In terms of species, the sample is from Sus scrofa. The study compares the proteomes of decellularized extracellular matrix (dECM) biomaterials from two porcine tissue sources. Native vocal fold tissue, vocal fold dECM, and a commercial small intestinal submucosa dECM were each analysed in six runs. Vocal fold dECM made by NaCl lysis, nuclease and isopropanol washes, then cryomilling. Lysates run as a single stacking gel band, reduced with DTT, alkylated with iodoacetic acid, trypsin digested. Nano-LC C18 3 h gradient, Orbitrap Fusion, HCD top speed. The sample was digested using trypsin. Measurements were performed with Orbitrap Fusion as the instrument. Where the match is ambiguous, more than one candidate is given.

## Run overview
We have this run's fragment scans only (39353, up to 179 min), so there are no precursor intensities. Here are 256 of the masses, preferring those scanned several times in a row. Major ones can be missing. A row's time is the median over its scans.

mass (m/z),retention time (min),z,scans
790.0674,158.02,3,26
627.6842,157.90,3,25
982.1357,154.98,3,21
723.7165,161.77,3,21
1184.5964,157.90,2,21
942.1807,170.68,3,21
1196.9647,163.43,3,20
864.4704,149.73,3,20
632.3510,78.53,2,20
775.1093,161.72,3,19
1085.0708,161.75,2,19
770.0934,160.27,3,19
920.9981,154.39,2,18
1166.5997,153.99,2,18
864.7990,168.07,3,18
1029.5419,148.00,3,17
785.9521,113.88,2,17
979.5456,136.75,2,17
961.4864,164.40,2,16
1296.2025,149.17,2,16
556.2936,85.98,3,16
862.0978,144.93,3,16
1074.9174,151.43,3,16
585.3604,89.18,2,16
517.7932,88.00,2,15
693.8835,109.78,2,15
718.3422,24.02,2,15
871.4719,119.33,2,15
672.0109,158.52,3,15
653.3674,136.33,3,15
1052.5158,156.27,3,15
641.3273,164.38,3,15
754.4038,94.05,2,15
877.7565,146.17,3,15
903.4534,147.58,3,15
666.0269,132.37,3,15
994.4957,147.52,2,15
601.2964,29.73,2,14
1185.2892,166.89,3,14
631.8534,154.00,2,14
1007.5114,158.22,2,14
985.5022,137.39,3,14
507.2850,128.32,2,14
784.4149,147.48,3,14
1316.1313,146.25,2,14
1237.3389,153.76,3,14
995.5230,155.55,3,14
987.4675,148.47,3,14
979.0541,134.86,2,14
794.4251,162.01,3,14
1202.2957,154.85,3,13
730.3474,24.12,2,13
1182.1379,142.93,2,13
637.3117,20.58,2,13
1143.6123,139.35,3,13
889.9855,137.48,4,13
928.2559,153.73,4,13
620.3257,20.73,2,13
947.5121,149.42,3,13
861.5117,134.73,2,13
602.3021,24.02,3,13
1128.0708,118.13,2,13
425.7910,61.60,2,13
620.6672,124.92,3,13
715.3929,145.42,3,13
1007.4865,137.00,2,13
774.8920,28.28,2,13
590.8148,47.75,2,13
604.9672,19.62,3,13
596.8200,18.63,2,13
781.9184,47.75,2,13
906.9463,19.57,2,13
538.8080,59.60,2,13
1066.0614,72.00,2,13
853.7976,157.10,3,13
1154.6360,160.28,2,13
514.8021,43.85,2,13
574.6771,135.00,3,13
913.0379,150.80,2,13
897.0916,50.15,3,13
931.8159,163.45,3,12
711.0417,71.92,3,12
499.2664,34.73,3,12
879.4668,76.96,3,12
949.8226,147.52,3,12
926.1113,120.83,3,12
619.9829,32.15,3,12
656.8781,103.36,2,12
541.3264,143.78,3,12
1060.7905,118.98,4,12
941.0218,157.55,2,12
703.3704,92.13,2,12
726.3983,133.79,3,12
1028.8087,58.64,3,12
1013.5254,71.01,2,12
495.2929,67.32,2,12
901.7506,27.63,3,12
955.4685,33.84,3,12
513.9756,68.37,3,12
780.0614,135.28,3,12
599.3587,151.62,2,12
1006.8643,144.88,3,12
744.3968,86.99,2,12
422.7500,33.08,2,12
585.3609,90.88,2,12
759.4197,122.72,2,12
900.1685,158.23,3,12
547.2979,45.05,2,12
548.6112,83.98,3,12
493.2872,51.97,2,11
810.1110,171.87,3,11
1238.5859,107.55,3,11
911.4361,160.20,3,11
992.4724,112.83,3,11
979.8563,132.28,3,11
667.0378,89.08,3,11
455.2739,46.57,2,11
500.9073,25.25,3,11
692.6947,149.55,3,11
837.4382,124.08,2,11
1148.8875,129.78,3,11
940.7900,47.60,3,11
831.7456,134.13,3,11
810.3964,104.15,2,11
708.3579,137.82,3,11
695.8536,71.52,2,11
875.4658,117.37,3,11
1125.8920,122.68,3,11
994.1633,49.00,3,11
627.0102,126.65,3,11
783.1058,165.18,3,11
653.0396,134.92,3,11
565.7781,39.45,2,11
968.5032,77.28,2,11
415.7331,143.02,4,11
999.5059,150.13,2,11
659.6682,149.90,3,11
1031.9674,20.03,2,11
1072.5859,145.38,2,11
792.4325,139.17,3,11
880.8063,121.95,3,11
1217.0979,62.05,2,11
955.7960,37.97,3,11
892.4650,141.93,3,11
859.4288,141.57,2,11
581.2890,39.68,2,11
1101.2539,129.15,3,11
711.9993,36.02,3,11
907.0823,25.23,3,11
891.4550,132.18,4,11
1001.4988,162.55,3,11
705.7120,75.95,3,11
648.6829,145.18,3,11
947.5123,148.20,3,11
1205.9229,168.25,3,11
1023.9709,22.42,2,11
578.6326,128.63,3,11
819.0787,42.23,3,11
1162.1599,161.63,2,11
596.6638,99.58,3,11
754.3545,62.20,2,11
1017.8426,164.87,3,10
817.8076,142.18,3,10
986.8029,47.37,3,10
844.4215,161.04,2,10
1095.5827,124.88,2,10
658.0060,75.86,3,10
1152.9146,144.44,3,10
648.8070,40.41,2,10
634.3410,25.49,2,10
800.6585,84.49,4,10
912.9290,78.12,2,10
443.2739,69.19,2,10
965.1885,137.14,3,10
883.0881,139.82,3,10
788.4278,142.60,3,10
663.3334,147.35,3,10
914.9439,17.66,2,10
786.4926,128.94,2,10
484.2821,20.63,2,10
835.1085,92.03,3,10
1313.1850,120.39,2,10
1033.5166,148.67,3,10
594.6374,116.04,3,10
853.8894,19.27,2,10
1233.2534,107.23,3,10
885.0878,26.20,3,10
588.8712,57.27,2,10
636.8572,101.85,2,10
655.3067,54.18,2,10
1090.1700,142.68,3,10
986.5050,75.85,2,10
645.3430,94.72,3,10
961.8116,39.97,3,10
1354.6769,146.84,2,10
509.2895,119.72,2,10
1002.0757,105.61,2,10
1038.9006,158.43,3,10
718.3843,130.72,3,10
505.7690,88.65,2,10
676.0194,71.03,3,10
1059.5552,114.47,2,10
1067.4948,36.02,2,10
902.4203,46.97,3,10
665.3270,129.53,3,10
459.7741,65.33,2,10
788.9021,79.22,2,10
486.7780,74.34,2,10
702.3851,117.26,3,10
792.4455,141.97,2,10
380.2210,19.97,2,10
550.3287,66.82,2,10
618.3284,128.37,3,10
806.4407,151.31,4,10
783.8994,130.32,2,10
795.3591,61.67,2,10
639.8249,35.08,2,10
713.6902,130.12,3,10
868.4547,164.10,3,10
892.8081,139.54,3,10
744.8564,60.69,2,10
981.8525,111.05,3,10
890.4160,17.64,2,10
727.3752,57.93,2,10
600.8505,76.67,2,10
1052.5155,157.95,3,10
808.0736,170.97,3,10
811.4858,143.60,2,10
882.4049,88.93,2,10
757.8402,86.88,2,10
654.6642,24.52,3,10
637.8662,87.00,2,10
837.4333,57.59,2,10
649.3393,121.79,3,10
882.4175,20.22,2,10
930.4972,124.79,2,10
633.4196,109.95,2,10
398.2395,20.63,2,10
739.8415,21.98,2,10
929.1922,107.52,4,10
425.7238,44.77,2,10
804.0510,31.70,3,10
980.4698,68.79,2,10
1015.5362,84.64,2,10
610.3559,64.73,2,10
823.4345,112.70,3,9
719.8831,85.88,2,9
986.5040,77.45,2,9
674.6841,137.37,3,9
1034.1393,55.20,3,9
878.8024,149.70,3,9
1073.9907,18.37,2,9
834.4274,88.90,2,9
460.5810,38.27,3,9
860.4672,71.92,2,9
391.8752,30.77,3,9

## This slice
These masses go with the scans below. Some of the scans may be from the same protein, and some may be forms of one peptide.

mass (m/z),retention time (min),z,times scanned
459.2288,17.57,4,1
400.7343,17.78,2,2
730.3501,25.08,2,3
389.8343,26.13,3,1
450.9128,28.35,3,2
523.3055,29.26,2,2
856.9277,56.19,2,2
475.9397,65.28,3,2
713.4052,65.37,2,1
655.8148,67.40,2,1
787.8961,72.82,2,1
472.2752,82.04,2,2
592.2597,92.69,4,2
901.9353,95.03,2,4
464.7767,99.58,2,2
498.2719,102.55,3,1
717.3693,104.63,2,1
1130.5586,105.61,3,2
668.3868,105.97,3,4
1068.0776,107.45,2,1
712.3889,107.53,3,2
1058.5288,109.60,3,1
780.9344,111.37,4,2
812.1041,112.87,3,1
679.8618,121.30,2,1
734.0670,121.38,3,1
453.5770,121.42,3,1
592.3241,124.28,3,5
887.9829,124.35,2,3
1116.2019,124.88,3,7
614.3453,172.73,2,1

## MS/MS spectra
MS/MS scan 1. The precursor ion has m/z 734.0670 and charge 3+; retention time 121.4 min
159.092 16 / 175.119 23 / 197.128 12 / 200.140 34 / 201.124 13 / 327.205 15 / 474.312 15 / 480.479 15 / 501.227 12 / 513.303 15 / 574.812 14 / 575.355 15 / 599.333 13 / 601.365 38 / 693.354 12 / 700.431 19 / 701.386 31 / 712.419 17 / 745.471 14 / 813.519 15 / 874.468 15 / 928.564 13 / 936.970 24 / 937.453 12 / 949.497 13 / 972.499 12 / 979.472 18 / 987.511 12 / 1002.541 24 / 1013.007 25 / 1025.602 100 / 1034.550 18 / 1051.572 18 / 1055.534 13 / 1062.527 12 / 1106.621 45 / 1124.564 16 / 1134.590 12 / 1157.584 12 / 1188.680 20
Interpreted peaks: 175.119: y1, 601.365: y5, 700.431: y6, 813.519: y7, 928.564: y8, 1025.602: y9, 513.303: y9++, 1188.680: y10, 1002.541: y18++, 197.128: b2, 1157.584: b11-H2O
Candidate: VPSGLEDVSKYPDLVAELLR
Probability: 90%

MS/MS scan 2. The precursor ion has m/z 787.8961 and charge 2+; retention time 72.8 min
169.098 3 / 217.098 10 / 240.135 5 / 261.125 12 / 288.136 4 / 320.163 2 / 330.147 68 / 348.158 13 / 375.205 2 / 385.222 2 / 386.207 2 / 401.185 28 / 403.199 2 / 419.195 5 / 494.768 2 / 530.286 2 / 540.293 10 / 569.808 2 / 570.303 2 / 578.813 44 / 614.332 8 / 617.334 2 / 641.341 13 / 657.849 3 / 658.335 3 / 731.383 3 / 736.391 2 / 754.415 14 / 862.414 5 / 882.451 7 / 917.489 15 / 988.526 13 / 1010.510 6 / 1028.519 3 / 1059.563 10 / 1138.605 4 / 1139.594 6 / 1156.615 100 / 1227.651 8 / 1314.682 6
Interpreted peaks: 540.293: y4, 641.341: y5, 917.489: y7, 988.526: y8, 494.768: y8++, 1059.563: y9, 530.286: y9++, 1156.615: y10, 578.813: y10++, 1227.651: y11, 614.332: y11++, 1314.682: y12, 657.849: y12++, 731.383: y13++, 261.125: b2, 348.158: b3, 419.195: b4, 385.222: y3-H2O, 386.207: y3-NH3, 1138.605: y10-H2O, 1139.594: y10-NH3, 569.808: y10-H2O++, 570.303: y10-NH3++, 330.147: b3-H2O, 401.185: b4-H2O, 320.163: a3, 169.098: internal AP, 240.135: internal APA, 403.199: internal FSAP, 617.334: internal PAAYLT
Candidate: [Acetyl]-AFSAPAAYLTHQQK
Probability: 90%

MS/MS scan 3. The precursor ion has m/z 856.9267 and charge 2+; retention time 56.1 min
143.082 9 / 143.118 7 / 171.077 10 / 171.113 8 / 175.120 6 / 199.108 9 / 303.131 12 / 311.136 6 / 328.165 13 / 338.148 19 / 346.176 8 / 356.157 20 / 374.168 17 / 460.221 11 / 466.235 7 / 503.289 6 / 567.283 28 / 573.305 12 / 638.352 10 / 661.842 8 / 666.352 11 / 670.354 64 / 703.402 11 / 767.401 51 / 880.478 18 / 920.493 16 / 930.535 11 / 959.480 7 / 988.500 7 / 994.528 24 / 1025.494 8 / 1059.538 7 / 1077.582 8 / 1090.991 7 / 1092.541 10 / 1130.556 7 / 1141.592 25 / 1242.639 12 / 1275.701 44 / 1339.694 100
Interpreted peaks: 466.235: y4, 567.283: y5, 666.352: y6, 767.401: y7, 880.478: y8, 994.528: y9, 1141.592: y10, 1242.639: y11, 1339.694: y12, 670.354: y12++, 303.131: b4, 374.168: b5, 703.402: y7-CH4SO, 930.535: y9-CH4SO, 1275.701: y12-CH4SO, 638.352: y12-CH4SO++, 661.842: y12-NH3++, 171.077: b2-H2O, 356.157: b5-H2O, 346.176: a5, 171.113: internal PT-CO, 199.108: internal PT, 460.221: internal PTFN, 573.305: internal PTFNI
Candidate: STGGAPTFNITVTM[Oxidation]TAK
Probability: 99%

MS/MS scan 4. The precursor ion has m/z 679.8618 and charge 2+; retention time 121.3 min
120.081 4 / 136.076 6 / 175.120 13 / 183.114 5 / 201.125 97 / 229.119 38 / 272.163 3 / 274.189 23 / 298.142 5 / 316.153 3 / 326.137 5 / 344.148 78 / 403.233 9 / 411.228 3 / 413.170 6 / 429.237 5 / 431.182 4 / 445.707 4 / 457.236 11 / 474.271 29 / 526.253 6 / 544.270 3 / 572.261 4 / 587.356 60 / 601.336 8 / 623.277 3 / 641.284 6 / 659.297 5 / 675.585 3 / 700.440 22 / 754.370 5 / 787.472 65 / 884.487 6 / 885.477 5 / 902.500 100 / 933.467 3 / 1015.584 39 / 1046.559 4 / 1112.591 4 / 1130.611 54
Interpreted peaks: 175.120: y1, 274.189: y2, 403.233: y3, 474.271: y4, 587.356: y5, 700.440: y6, 787.472: y7, 902.500: y8, 1015.584: y9, 1130.611: y10, 229.119: b2, 344.148: b3, 457.236: b4, 572.261: b5, 659.297: b6, 884.487: y8-H2O, 885.477: y8-NH3, 326.137: b3-H2O, 641.284: b6-H2O, 754.370: b7-H2O, 201.125: a2, 316.153: a3, 429.237: a4, 431.182: internal DLDS
Candidate: DLDLDSIIAEVR
Probability: 99%

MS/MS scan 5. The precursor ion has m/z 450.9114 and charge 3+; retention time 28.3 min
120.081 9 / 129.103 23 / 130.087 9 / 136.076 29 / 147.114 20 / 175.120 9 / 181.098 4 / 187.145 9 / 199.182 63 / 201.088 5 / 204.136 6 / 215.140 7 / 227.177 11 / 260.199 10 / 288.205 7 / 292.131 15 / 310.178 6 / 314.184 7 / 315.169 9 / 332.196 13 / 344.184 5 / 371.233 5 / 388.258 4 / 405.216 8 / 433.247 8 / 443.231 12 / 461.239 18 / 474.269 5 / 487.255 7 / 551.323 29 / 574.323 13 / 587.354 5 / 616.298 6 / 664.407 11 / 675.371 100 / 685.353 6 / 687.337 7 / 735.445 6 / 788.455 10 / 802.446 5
Interpreted peaks: 147.114: y1, 260.199: y2, 388.258: y3, 551.323: y4, 664.407: y5, 735.445: y6, 487.255: b5, 616.298: b6, 687.337: b7, 129.103: y1-H2O, 130.087: y1-NH3, 371.233: y3-NH3, 405.216: internal LYQ, 136.076: immonium Y
Candidate: SKAEAEALYQIK
Probability: 99%

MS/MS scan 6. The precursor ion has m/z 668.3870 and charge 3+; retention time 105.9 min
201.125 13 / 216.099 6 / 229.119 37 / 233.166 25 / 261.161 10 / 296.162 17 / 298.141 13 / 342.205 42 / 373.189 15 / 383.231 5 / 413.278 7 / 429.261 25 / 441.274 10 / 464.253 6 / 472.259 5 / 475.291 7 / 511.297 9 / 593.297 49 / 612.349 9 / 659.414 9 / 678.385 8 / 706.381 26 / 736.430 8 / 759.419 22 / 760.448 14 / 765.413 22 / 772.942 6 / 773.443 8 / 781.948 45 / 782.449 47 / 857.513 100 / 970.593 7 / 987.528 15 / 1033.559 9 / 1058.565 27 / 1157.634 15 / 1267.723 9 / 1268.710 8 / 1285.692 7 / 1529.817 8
Interpreted peaks: 475.291: y4, 659.414: y6, 857.513: y8, 429.261: y8++, 970.593: y9, 1267.723: y12, 781.948: y15++, 229.119: b2, 342.205: b3, 441.274: b4, 736.430: b7, 1033.559: b10, 772.942: y15-H2O++, 773.443: y15-NH3++, 201.125: a2, 413.278: a4, 216.099: internal QS, 296.162: internal PPT, 298.141: internal PAE, 383.231: internal IPTA, 464.253: internal PPTPA, 593.297: internal PPTPAE, 782.449: y15++ iso1
Candidate: VELVPPTPAEIPTAIQSLK
Probability: 99%
Another precursor seems to contribute: FLSQPFQVAEVFTGHLGK/3 at m/z 669.02, with 261.161: b2, 612.349: y6, 759.419: y7, 987.528: y9, 1058.565: y10, 1157.634: y11, 1285.692: y12, 1529.817: y14

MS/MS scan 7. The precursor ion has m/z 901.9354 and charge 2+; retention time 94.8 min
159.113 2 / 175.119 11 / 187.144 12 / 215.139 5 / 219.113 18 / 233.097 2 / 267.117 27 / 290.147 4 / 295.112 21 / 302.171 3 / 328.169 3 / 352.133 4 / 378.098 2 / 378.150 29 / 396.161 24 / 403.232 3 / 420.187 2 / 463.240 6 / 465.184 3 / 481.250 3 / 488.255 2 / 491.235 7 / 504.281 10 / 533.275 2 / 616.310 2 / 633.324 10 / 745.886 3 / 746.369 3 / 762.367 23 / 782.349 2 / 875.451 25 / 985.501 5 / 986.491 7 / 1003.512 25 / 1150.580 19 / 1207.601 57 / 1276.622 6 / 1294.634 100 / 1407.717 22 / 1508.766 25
Interpreted peaks: 175.119: y1, 290.147: y2, 403.232: y3, 504.281: y4, 633.324: y5, 762.367: y6, 875.451: y7, 1003.512: y8, 1150.580: y9, 1207.601: y10, 1294.634: y11, 1407.717: y12, 1508.766: y13, 295.112: b2, 396.161: b3, 985.501: y8-H2O, 986.491: y8-NH3, 1276.622: y11-H2O, 745.886: y13-H2O++, 746.369: y13-NH3++, 378.150: b3-H2O, 491.235: b4-H2O, 267.117: a2, 187.144: internal TI-CO, 215.139: internal TI, 233.097: internal MT, 302.171: internal TIS, 420.187: internal SGFQ
Candidate: YMTISGFQIEETIDR
Probability: 99%

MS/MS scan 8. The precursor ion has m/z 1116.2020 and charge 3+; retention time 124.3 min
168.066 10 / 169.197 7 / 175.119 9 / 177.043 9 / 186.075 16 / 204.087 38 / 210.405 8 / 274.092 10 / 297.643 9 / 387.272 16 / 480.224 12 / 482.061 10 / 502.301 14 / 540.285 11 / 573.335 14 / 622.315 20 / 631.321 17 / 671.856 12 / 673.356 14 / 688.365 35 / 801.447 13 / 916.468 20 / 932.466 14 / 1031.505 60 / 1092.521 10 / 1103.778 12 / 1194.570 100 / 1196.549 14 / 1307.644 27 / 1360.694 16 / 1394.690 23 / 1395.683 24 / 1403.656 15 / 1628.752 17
Interpreted peaks: 175.119: y1, 387.272: y3, 502.301: y4, 573.335: y5, 688.365: y6, 801.447: y7, 916.468: y8, 1031.505: y9, 1194.570: y10, 1307.644: y11, 1394.690: y12, 1628.752: y14, 932.466: b8, 631.321: b11++, 1360.694: b12, 622.315: b11-H2O++, 671.856: b12-H2O++, 673.356: internal PIFSLD, 1395.683: y12 iso1
Candidate: TEEKPIFSLDTVASAESM[Oxidation]SIYDDIDADVLR
Probability: 99%

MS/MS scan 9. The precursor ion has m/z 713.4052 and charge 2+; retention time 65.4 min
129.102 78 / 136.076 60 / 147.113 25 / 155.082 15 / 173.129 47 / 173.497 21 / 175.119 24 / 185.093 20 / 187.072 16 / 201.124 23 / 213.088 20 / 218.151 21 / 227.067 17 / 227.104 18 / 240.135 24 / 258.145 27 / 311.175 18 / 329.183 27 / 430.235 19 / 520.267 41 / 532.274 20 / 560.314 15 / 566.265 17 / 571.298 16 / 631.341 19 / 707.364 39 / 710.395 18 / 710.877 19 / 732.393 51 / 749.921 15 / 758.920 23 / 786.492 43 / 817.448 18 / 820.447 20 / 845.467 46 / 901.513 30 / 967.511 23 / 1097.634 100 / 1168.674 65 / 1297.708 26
Interpreted peaks: 175.119: y1, 560.314: y5, 786.492: y7, 901.513: y8, 1097.634: y10, 1168.674: y11, 1297.708: y12, 258.145: b2, 329.183: b3, 240.135: b2-H2O, 311.175: b3-H2O
Candidate: KEAPVDLLSQIGR
Probability: 99%

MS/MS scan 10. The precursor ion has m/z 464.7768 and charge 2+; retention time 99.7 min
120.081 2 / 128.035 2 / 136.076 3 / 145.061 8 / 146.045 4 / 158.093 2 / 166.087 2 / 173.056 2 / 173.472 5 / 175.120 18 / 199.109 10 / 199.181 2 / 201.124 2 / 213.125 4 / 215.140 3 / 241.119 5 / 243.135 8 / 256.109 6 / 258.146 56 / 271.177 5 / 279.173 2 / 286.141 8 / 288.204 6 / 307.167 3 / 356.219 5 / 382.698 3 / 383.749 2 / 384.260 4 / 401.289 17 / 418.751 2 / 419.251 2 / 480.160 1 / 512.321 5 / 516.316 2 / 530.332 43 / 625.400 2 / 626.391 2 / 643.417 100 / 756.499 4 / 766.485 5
Interpreted peaks: 175.120: y1, 288.204: y2, 401.289: y3, 643.417: y5, 199.109: b2, 286.141: b3, 158.093: y1-NH3, 271.177: y2-NH3, 384.260: y3-NH3, 625.400: y5-H2O, 626.391: y5-NH3, 258.146: a3, 215.140: internal EI-CO, 243.135: internal EI, 356.219: internal EII
Candidate: TPSEIILR
Probability: 80%
Alternative assignments: TPSIEILR, probability 20%

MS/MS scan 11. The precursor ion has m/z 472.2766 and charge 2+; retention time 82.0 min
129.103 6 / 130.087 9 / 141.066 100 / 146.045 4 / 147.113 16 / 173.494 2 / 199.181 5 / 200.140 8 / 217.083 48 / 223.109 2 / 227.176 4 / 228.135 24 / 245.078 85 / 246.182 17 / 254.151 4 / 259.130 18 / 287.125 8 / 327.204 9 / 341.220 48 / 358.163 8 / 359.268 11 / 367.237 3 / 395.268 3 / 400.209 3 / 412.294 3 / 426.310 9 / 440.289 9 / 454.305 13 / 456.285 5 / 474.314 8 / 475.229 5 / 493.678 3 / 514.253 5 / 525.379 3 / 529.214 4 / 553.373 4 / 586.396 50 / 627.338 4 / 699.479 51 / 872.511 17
Interpreted peaks: 147.113: y1, 359.268: y3, 586.396: y6, 699.479: y7, 245.078: b2, 358.163: b3, 129.103: y1-H2O, 130.087: y1-NH3, 456.285: y5-NH3, 217.083: a2, 199.181: internal IL-CO, 227.176: internal IL, 228.135: internal LGG, 327.204: internal LGGV, 341.220: internal ILGG
Candidate: ES[Formyl]ILGGVLK
Probability: 45%
Alternative assignments: [Formyl]-ESILGGVLK, probability 40%; other, probability 15%

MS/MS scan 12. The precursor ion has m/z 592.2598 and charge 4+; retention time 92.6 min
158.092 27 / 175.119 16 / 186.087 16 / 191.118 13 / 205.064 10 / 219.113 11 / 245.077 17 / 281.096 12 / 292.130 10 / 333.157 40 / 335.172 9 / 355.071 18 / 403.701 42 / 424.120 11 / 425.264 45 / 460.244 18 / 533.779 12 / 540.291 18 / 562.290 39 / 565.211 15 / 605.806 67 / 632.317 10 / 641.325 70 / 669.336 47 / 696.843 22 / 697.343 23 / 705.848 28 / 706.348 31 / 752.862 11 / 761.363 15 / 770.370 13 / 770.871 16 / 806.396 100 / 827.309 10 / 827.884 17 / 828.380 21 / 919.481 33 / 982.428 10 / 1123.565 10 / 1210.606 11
Interpreted peaks: 175.119: y1, 425.264: y3, 540.291: y4, 669.336: y5, 335.172: y5++, 806.396: y6, 403.701: y6++, 919.481: y7, 460.244: y7++, 533.779: y8++, 1123.565: y9, 562.290: y9++, 1210.606: y10, 605.806: y10++, 641.325: y11++, 705.848: y12++, 770.370: y13++, 827.884: y14++, 186.087: b2, 333.157: b3, 565.211: b5, 827.309: b7, 632.317: y11-H2O++, 696.843: y12-H2O++, 761.363: y13-H2O++, 158.092: a2, 191.118: internal AF-CO, 219.113: internal AF, 245.077: internal DE, 292.130: internal SGF, 424.120: internal C[Carboxymethyl]FD, 697.343: y12-H2O++ iso1, 706.348: y12++ iso1, 770.871: y13++ iso1, 828.380: y14++ iso1
Candidate: NAFAC[Carboxymethyl]FDEEASGFIHEDHLR
Probability: 99%

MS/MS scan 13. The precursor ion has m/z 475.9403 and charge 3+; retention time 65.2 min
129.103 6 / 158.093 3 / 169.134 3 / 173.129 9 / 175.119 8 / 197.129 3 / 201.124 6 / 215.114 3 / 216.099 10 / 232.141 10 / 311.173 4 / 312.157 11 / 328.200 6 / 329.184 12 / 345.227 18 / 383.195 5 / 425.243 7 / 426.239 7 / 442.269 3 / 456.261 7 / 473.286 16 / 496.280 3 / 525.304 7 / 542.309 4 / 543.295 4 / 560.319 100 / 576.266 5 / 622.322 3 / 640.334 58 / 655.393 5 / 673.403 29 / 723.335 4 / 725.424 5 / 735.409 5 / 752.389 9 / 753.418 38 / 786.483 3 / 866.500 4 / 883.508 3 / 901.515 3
Same neutral mass as scan 9, at another charge and at about the same time. The peaks in common include that scan's b3, y1, y5, y7 and y8.
Interpreted peaks: 175.119: y1, 232.141: y2, 345.227: y3, 473.286: y4, 560.319: y5, 673.403: y6, 786.483: y7, 901.515: y8, 329.184: b3, 426.239: b4, 525.304: b5, 640.334: b6, 753.418: b7, 866.500: b8, 158.093: y1-NH3, 215.114: y2-NH3, 328.200: y3-NH3, 456.261: y4-NH3, 542.309: y5-H2O, 543.295: y5-NH3, 655.393: y6-H2O, 883.508: y8-H2O, 311.173: b3-H2O, 312.157: b3-NH3, 622.322: b6-H2O, 735.409: b7-H2O, 425.243: b8-NH3++, 725.424: a7, 169.134: internal PV-CO, 173.129: internal LS-CO, 197.129: internal PV, 201.124: internal LS, 216.099: internal SQ, 383.195: internal APVD, 442.269: internal LLSQ
Candidate: KEAPVDLLSQIGR
Probability: 99%

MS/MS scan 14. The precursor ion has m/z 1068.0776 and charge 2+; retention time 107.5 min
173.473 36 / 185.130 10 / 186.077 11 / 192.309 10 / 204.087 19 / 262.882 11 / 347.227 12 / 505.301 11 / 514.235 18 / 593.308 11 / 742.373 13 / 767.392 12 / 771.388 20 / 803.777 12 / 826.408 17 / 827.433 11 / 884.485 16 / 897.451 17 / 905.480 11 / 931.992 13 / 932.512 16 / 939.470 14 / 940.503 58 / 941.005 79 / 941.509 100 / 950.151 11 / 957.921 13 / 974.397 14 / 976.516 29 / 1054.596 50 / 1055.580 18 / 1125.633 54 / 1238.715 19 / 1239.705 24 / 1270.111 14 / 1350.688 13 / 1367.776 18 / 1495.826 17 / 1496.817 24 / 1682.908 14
Interpreted peaks: 347.227: y3, 505.301: y5, 884.485: y8, 941.509: y9, 1054.596: y10, 1125.633: y11, 1238.715: y12, 1495.826: y14, 940.503: y17++, 185.130: b2, 897.451: b8, 931.992: y17-NH3++, 514.235: internal PTWE, 941.005: y17++ iso1, 1496.817: y14 iso1
Candidate: ALAPTWEQLALGLEHSATVK
Probability: 99%

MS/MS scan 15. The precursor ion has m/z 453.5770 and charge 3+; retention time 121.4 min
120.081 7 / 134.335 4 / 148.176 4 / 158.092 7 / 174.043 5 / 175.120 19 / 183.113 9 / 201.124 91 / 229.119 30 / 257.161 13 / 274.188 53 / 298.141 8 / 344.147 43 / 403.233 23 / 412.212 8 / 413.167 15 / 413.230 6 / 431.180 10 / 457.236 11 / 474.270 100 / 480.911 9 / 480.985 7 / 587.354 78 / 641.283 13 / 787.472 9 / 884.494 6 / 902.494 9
Same neutral mass as scan 4, in a different charge state and at about the same time. The peaks in common include that scan's b4, y1, y2, y3, y4, y5, y7 and y8.
Interpreted peaks: 175.120: y1, 274.188: y2, 403.233: y3, 474.270: y4, 587.354: y5, 787.472: y7, 902.494: y8, 229.119: b2, 344.147: b3, 457.236: b4, 158.092: y1-NH3, 257.161: y2-NH3, 884.494: y8-H2O, 641.283: b6-H2O, 201.124: a2, 431.180: internal DLDS
Candidate: DLDLDSIIAEVR
Probability: 99%

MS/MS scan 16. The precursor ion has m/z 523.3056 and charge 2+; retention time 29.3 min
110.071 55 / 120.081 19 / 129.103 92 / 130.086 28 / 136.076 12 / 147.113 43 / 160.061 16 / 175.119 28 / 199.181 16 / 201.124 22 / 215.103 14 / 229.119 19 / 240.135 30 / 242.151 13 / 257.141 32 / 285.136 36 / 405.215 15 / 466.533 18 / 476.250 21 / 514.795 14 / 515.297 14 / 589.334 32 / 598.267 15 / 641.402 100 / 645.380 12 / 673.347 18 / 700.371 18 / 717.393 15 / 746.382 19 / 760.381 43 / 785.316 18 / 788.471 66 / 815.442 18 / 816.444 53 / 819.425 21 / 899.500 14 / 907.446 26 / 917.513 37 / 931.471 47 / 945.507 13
Interpreted peaks: 147.113: y1, 641.402: y7, 788.471: y8, 917.513: y9, 405.215: b3, 899.500: b9, 129.103: y1-H2O, 130.086: y1-NH3, 240.135: b2-H2O, 514.795: precursor-NH3++, 242.151: internal GLA, 120.081: immonium F, 515.297: precursor-NH3++ iso1
Candidate: KEFPGLAGVK
Probability: 90%

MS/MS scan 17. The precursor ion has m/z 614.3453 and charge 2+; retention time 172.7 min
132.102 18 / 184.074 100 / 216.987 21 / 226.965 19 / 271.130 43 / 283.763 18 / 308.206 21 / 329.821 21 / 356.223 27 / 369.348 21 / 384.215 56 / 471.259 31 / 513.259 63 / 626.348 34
Interpreted peaks: 132.102: y1, 271.130: b2, 384.215: b3, 513.259: b4, 626.348: b5, 471.259: y6-H2O, 356.223: a3
Candidate: [Formyl]-ELIEIISGAAAL
Probability: 40%
Alternative assignments: other, probability 60%

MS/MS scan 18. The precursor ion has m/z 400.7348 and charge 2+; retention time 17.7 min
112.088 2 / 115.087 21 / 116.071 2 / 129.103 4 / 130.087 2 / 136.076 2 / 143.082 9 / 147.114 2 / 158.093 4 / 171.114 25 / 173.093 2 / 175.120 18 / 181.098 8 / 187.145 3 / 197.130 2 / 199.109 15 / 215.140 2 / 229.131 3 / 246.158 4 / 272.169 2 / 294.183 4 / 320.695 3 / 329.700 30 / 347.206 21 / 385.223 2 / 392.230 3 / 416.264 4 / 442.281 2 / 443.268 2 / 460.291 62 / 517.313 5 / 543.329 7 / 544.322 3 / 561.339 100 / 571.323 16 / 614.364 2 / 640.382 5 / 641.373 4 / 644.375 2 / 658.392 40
Interpreted peaks: 175.120: y1, 246.158: y2, 347.206: y3, 460.291: y4, 561.339: y5, 658.392: y6, 329.700: y6++, 143.082: b2, 158.093: y1-NH3, 229.131: y2-NH3, 442.281: y4-H2O, 443.268: y4-NH3, 543.329: y5-H2O, 272.169: y5-H2O++, 640.382: y6-H2O, 320.695: y6-H2O++, 115.087: a2, 171.114: internal PT-CO, 173.093: internal TA, 181.098: internal PT-H2O, 187.145: internal TL-CO, 197.130: internal TL-H2O, 199.109: internal PT, 215.140: internal TL, 112.088: immonium R-NH3
Candidate: AAPTLTAR
Probability: 99%

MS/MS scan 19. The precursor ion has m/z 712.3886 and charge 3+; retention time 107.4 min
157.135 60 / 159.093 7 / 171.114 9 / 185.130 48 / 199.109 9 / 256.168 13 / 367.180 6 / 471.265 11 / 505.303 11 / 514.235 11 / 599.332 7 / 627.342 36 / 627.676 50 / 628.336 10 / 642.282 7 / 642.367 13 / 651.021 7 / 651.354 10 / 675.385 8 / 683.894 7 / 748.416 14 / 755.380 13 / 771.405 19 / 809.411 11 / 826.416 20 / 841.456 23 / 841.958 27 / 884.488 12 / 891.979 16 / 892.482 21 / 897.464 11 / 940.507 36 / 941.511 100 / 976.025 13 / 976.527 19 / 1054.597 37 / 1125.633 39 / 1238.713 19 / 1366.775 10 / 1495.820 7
The same neutral mass as scan 14, at another charge and at about the same time. Shared peaks include scan 14's y5, y8, y9, y10, y11, y12, y14 and y17++.
Interpreted peaks: 505.303: y5, 642.367: y6, 771.405: y7, 884.488: y8, 941.511: y9, 471.265: y9++, 1054.597: y10, 1125.633: y11, 1238.713: y12, 1366.775: y13, 683.894: y13++, 1495.820: y14, 748.416: y14++, 841.456: y15++, 891.979: y16++, 940.507: y17++, 627.342: y17+++, 976.025: y18++, 651.021: y18+++, 185.130: b2, 256.168: b3, 675.385: y13-NH3++, 157.135: a2, 171.114: internal LG, 199.109: internal PT, 514.235: internal PTWE, 755.380: internal PTWEQL, 159.093: immonium W, 627.676: y17+++ iso1, 651.354: y18+++ iso1, 841.958: y15++ iso1, 892.482: y16++ iso1, 976.527: y18++ iso1
Candidate: ALAPTWEQLALGLEHSATVK
Probability: 99%

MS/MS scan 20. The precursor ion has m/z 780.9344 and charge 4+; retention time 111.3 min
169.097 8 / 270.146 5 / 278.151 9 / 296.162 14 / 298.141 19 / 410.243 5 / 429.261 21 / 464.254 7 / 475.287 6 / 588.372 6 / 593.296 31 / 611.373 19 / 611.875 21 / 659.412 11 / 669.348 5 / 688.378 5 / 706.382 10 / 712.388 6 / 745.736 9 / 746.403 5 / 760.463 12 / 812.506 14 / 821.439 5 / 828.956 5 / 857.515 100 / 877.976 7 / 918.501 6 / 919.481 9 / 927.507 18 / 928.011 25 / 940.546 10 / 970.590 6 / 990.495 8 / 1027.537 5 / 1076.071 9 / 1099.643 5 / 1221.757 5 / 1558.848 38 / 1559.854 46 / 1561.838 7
Compared with scan 6, this peptide measures about 1117.57 Da heavier. Recurring here: that scan's y4, y6, y8, y8++ and y9. Shifted by that mass: scan 6's b4 to 1558.848 (b13 here).
Interpreted peaks: 475.287: y4, 588.372: y5, 659.412: y6, 760.463: y7, 857.515: y8, 429.261: y8++, 970.590: y9, 1099.643: y10, 990.495: b8, 1558.848: b13, 927.507: b16++, 1076.071: b19++, 821.439: b22+++, 918.501: b16-H2O++, 169.097: internal PA, 270.146: internal TPA, 278.151: internal PPT-H2O, 296.162: internal PPT, 298.141: internal PAE, 464.254: internal PPTPA, 593.296: internal PPTPAE, 928.011: b16++ iso1, 1559.854: b13 iso1
Candidate: LATFWHYAKVELVPPTPAEIPTAIQSLK
Probability: 90%

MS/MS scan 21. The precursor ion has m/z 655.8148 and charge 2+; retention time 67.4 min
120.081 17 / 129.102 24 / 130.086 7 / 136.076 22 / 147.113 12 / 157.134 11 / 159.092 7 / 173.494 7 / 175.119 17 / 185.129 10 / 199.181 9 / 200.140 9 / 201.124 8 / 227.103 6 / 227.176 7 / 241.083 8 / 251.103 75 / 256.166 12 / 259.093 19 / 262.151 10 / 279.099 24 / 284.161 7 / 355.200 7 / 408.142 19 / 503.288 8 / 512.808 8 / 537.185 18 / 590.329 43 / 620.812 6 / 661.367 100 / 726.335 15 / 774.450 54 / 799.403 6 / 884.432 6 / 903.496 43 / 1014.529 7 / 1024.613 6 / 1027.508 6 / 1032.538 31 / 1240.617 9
Interpreted peaks: 175.119: y1, 262.151: y2, 590.329: y5, 661.367: y6, 774.450: y7, 903.496: y8, 1032.538: y9, 279.099: b2, 408.142: b3, 537.185: b4, 1014.529: y9-H2O, 251.103: a2, 157.134: internal IA-CO, 185.129: internal IA, 201.124: internal LS, 241.083: internal EE-H2O, 259.093: internal EE, 136.076: immonium Y
Candidate: DYEEIASQLSR
Probability: 99%

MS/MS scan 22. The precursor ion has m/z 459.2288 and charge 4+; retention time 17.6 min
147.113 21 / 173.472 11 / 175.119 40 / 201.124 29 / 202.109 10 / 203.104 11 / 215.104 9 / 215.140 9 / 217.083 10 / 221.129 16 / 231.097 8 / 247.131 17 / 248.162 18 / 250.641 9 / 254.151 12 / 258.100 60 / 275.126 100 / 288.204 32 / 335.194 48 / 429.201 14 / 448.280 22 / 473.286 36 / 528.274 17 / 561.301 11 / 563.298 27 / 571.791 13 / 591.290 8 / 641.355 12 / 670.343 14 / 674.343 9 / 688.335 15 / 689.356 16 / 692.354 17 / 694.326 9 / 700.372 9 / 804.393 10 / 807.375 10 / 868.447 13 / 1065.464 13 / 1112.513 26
Interpreted peaks: 147.113: y1, 248.162: y2, 335.194: y3, 448.280: y4, 692.354: y6, 807.375: y7, 1065.464: y9, 275.126: b2, 429.201: b4, 215.104: b4++, 528.274: b5, 641.355: b6, 571.791: b10++, 674.343: y6-H2O, 247.131: a2, 201.124: internal IS, 254.151: internal PGV
Candidate: HHPGVLKEEDEDISTK
Probability: 99%

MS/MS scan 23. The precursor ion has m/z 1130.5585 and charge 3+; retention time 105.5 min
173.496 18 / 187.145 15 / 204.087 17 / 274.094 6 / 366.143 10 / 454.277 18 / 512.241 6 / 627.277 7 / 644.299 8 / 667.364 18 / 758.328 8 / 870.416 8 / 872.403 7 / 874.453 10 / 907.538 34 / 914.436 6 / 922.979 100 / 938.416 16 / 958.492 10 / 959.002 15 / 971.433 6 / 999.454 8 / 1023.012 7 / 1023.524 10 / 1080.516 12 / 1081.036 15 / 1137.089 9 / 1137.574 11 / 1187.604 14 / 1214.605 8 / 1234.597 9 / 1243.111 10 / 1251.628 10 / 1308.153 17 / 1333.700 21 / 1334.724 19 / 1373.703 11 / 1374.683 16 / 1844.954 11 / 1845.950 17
Interpreted peaks: 907.538: y8, 454.277: y8++, 1333.700: y12, 667.364: y12++, 874.453: y16++, 1844.954: y17, 922.979: y17++, 958.492: y18++, 1023.012: y19++, 1080.516: y20++, 1137.089: y21++, 1187.604: y22++, 1251.628: y23++, 1308.153: y24++, 1373.703: y25++, 644.299: b5, 1243.111: y23-NH3++, 627.277: b5-NH3, 758.328: b6-NH3, 870.416: b7-H2O, 999.454: b8-NH3, 187.145: a2, 512.241: internal PPTSE, 959.002: y18++ iso1, 1845.950: y17 iso1
Candidate: TLENWMLQTLDEAPPTSEPEAEPPRAPELK
Probability: 90%

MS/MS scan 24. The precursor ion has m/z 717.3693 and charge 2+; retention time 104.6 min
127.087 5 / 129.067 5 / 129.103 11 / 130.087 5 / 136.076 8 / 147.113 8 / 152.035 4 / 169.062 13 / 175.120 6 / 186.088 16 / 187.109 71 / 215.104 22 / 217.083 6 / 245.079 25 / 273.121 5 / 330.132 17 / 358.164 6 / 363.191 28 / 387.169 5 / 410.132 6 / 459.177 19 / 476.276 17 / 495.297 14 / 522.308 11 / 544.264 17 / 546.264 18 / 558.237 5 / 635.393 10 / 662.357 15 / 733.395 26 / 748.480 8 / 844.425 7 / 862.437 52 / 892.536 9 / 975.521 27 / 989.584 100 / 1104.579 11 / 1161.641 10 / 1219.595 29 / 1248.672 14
Interpreted peaks: 175.120: y1, 522.308: y4, 635.393: y5, 748.480: y6, 892.536: y8, 989.584: y9, 495.297: y9++, 1161.641: y11, 1248.672: y12, 186.088: b2, 273.121: b3, 169.062: b2-NH3
Candidate: GQSGDPGSLLSLFR
Probability: 99%
Another precursor seems to contribute: DVDEIEAWISEK/2 at m/z 717.34, with 147.113: y1, 215.104: b2, 330.132: b3, 363.191: y3, 459.177: b4, 476.276: y4, 662.357: y5, 733.395: y6, 862.437: y7, 975.521: y8, 1219.595: y10

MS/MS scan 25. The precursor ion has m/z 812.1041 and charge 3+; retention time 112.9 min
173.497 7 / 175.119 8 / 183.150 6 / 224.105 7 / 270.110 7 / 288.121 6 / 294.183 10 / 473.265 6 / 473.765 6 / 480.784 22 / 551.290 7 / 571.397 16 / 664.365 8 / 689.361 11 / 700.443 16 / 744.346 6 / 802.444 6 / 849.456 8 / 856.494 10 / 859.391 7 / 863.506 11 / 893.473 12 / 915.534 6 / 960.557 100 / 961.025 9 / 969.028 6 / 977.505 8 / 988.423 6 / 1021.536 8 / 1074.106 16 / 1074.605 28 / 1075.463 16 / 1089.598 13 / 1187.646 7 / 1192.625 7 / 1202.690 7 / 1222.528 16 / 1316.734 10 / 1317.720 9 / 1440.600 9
Interpreted peaks: 175.119: y1, 571.397: y5, 700.443: y6, 863.506: y7, 960.557: y8, 480.784: y8++, 1089.598: y9, 1202.690: y10, 1316.734: y11, 969.028: y16++, 1074.106: y18++, 288.121: b3, 270.110: b3-H2O, 551.290: b10-NH3++, 664.365: b12-H2O++, 1074.605: y18++ iso1
Candidate: EGTPLQLEHLNLEPYEGLLLR
Probability: 99%

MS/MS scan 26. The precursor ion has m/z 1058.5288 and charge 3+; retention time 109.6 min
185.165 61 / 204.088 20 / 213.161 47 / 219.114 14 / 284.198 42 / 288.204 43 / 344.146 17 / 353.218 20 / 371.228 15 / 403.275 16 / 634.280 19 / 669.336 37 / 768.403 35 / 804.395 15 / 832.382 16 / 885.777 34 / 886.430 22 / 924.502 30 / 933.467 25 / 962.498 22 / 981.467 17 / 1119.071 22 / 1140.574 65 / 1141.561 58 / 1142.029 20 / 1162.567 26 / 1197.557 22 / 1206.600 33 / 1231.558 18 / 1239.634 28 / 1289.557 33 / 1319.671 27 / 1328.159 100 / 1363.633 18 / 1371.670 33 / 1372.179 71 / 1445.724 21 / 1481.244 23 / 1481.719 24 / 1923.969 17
Interpreted peaks: 288.204: y2, 669.336: y5, 768.403: y6, 924.502: y8, 1140.574: y10, 1239.634: y11, 1923.969: y18, 962.498: y18++, 1206.600: y23++, 1372.179: y26++, 1445.724: y27++, 1481.244: y28++, 213.161: b2, 284.198: b3, 1319.671: y25-H2O++, 1363.633: y26-NH3++, 185.165: a2, 219.114: internal AF
Candidate: LVAFSPFSSSQVALEN[Deamidated]ANAVSEGVVHEDLR
Probability: 45%
Alternative assignments: LVAFSPFSSSQVALENAN[Deamidated]AVSEGVVHEDLR, probability 30%; other, probability 25%

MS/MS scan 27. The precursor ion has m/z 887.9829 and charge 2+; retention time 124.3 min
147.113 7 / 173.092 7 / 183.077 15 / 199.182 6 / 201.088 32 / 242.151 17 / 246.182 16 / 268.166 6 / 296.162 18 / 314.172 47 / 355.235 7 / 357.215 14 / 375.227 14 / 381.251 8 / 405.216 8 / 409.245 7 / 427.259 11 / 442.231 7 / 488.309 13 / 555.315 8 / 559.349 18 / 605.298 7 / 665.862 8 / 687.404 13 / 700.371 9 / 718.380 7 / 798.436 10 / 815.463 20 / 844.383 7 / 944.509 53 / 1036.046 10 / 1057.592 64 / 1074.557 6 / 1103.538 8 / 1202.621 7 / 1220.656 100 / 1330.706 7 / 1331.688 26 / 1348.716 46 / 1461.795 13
Interpreted peaks: 147.113: y1, 246.182: y2, 375.227: y3, 488.309: y4, 559.349: y5, 687.404: y6, 815.463: y7, 944.509: y8, 1057.592: y9, 1220.656: y10, 1348.716: y11, 1461.795: y12, 201.088: b2, 314.172: b3, 427.259: b4, 555.315: b5, 718.380: b6, 357.215: y3-H2O, 798.436: y7-NH3, 1330.706: y11-H2O, 1331.688: y11-NH3, 665.862: y11-H2O++, 183.077: b2-H2O, 296.162: b3-H2O, 409.245: b4-H2O, 700.371: b6-H2O, 173.092: a2, 242.151: internal LQ, 355.235: internal LLQ, 405.216: internal LQY, 442.231: internal QALE
Candidate: EALLQYLEQQALEVK
Probability: 99%

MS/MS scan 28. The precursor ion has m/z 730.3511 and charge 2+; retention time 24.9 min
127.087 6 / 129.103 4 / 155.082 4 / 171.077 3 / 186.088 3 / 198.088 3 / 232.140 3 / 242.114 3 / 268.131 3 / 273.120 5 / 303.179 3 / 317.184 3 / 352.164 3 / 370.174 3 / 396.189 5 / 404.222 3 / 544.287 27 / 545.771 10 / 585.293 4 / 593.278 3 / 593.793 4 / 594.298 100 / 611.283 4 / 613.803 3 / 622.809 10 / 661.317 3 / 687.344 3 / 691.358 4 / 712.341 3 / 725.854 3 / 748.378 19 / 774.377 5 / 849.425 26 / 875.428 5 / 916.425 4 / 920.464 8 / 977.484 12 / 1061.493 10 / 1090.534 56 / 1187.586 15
Interpreted peaks: 303.179: y2, 404.222: y3, 687.344: y6, 774.377: y7, 875.428: y8, 1061.493: y10, 585.293: b6
Candidate: ELGVGETSGPETQR
Probability: 90%

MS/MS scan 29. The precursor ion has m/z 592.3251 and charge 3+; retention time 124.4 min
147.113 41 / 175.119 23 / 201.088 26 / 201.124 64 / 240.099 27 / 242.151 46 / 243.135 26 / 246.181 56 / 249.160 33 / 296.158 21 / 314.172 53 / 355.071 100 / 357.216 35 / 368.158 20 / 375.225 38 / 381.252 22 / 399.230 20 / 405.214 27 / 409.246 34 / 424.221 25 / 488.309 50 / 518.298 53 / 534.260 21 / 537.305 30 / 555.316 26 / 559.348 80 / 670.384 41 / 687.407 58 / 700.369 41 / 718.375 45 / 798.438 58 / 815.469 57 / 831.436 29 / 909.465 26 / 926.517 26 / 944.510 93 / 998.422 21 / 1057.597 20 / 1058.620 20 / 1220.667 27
Same neutral mass as scan 27, in a different charge state and at about the same time. Shared peaks include scan 27's y3, y4, y5, y6, y7, y8, y9 and y10.
Interpreted peaks: 147.113: y1, 246.181: y2, 375.225: y3, 488.309: y4, 559.348: y5, 687.407: y6, 815.469: y7, 944.510: y8, 1057.597: y9, 1220.667: y10, 201.088: b2, 314.172: b3, 555.316: b5, 718.375: b6, 357.216: y3-H2O, 670.384: y6-NH3, 798.438: y7-NH3, 399.230: y7-H2O++, 296.158: b3-H2O, 409.246: b4-H2O, 537.305: b5-H2O, 700.369: b6-H2O, 242.151: internal LQ, 243.135: internal LE, 405.214: internal LQY, 518.298: internal LLQY, 534.260: internal QYLE
Candidate: EALLQYLEQQALEVK
Probability: 99%

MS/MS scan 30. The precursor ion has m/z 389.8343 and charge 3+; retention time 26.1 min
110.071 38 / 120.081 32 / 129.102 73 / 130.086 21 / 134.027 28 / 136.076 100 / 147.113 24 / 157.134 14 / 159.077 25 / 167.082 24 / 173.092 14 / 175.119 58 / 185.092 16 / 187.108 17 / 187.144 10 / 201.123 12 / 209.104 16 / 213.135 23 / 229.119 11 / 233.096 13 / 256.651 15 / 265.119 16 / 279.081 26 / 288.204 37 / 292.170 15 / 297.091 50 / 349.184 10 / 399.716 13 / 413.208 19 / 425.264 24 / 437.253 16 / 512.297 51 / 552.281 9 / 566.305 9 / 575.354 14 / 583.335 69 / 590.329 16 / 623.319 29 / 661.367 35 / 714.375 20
Interpreted peaks: 175.119: y1, 288.204: y2, 425.264: y3, 213.135: y3++, 512.297: y4, 256.651: y4++, 583.335: y5, 292.170: y5++, 714.375: y6, 566.305: y5-NH3, 413.208: y7-H2O++, 134.027: a1, 297.091: a2, 159.077: internal AS, 110.071: immonium H, 136.076: immonium Y
Candidate: C[Carboxymethyl]YEMASHLR
Probability: 99%

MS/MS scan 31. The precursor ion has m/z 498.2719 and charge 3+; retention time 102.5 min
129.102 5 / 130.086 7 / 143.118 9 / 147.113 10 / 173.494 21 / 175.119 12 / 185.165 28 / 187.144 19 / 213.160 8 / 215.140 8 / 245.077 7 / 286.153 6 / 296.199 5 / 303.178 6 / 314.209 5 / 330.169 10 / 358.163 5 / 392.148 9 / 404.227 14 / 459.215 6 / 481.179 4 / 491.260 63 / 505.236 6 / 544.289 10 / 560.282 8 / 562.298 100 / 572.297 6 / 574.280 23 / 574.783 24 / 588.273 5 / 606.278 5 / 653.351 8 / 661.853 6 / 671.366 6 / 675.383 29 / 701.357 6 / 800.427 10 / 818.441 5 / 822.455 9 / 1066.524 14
Interpreted peaks: 175.119: y1, 303.178: y2, 404.227: y3, 491.260: y4, 562.298: y5, 675.383: y6, 822.455: y7, 1066.524: y9, 213.160: b2, 314.209: b3, 671.366: b6, 818.441: b7, 286.153: y2-NH3, 544.289: y5-H2O, 296.199: b3-H2O, 653.351: b6-H2O, 800.427: b7-H2O, 185.165: a2, 187.144: internal TL-CO, 215.140: internal TL, 245.077: internal DE, 330.169: internal TLD, 358.163: internal LDE, 392.148: internal DEF, 459.215: internal TLDE, 505.236: internal LDEF
Candidate: LVTLDEFLASTQR
Probability: 99%

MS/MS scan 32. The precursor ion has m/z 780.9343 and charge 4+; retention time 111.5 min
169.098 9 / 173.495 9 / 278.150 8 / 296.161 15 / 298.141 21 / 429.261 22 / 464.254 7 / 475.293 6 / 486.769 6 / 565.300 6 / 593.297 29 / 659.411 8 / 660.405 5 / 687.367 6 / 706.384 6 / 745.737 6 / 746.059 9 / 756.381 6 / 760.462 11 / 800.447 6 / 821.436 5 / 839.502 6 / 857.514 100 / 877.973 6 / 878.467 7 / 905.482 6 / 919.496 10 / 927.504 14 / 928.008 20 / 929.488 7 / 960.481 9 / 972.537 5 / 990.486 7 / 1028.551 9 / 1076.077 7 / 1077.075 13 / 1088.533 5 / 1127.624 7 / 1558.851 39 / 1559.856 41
The same precursor as scan 20 and at about the same time. Shared peaks include that scan's b16++, b19++, b22+++, y4, y6, y7, y8 and y8++.
Interpreted peaks: 475.293: y4, 659.411: y6, 760.462: y7, 857.514: y8, 429.261: y8++, 756.381: b6, 990.486: b8, 1558.851: b13, 927.504: b16++, 1076.077: b19++, 821.436: b22+++, 839.502: y8-H2O, 169.098: internal PA, 278.150: internal PPT-H2O, 296.161: internal PPT, 298.141: internal PAE, 464.254: internal PPTPA, 593.297: internal PPTPAE, 928.008: b16++ iso1, 1559.856: b13 iso1
Candidate: LATFWHYAKVELVPPTPAEIPTAIQSLK
Probability: 90%

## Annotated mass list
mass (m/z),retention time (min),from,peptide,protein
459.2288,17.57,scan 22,HHPGVLKEEDEDISTK,Sarcoplasmic reticulum histidine-rich calcium-binding protein (A0A481BEI0)
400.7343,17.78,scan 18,AAPTLTAR,UQCR10
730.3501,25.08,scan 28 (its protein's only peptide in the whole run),ELGVGETSGPETQR,Tankyrase 1-binding protein C-terminal domain-containing protein (A0A8D1FDF7) (rests on one peptide)
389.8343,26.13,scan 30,C[Carboxymethyl]YEMASHLR,PFN1
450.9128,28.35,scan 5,SKAEAEALYQIK,KRT4 (or a close relative)
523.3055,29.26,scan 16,KEFPGLAGVK,Thioredoxin domain-containing protein 5 (A0A8D1RMH6)
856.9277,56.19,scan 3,STGGAPTFNITVTM[Oxidation]TAK,PFN1
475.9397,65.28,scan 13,KEAPVDLLSQIGR,TMEM109
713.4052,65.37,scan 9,KEAPVDLLSQIGR,TMEM109
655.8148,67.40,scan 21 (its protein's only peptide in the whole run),DYEEIASQLSR,PML (rests on one peptide)
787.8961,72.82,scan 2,[Acetyl]-AFSAPAAYLTHQQK,NADH dehydrogenase [ubiquinone] 1 beta subcomplex subunit 9 (A0A8D1V2C8)
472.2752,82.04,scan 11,ES[Formyl]ILGGVLK (site uncertain),Dedicator of cytokinesis 7 (A0A8D1K965)
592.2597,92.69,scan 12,NAFAC[Carboxymethyl]FDEEASGFIHEDHLR,MYL9
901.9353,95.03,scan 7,YMTISGFQIEETIDR,ANXA5
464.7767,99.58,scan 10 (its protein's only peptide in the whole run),TPSEIILR (uncertain),"CMYA5, if the peptide is right (rests on one peptide)"
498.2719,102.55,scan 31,LVTLDEFLASTQR,NUCB1
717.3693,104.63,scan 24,GQSGDPGSLLSLFR,SLC3A2
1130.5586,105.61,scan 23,TLENWMLQTLDEAPPTSEPEAEPPRAPELK,Thioredoxin domain-containing protein 5 (A0A8D1RMH6)
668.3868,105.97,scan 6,VELVPPTPAEIPTAIQSLK,ATP5MG
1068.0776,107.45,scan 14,ALAPTWEQLALGLEHSATVK,Thioredoxin domain-containing protein 5 (A0A8D1RMH6)
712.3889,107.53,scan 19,ALAPTWEQLALGLEHSATVK,Thioredoxin domain-containing protein 5 (A0A8D1RMH6)
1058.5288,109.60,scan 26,LVAFSPFSSSQVALEN[Deamidated]ANAVSEGVVHEDLR (only a guess),"NOP56, if the peptide is right"
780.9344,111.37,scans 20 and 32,LATFWHYAKVELVPPTPAEIPTAIQSLK,ATP5MG
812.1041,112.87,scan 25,EGTPLQLEHLNLEPYEGLLLR,SLC3A2
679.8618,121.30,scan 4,DLDLDSIIAEVR,KRT4 (or a close relative)
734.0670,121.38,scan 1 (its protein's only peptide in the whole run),VPSGLEDVSKYPDLVAELLR,DPEP1 (rests on one peptide)
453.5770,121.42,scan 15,DLDLDSIIAEVR,KRT4 (or a close relative)
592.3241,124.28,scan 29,EALLQYLEQQALEVK,TMOD4
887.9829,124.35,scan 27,EALLQYLEQQALEVK,TMOD4
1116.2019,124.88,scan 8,TEEKPIFSLDTVASAESM[Oxidation]SIYDDIDADVLR,ATP5F1C
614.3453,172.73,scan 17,[Formyl]-ELIEIISGAAAL (only a guess),"ATP5F1C, if the peptide is right"

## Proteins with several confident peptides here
- Scans 3 and 30: 2 peptides of Profilin (PFN1, F1RFY1). These scans cover residues 175-191 and 211-219 of its 223 residues.
- Scans 4, 5 and 15: 2 peptides of Keratin 8 (KRT4, A0A8D1ZQ85). These scans cover residues 310-321 and 331-342 of its 535 residues.
- Scans 6, 20 and 32: 2 peptides of ATP synthase F(0) complex subunit g, mitochondrial (ATP5MG, A0A287A725). These scans cover residues 27-54 of its 108 residues.
- Scans 14, 16, 19 and 23: 3 peptides of Thioredoxin domain-containing protein 5 (A0A8D1RMH6). These scans cover residues 177-206, 240-259 and 384-393 of its 450 residues.
- Scans 24 and 25: 2 peptides of Solute carrier family 3 member 2 (SLC3A2, A0A8D1XIQ2). These scans cover residues 513-526 and 601-621 of its 626 residues.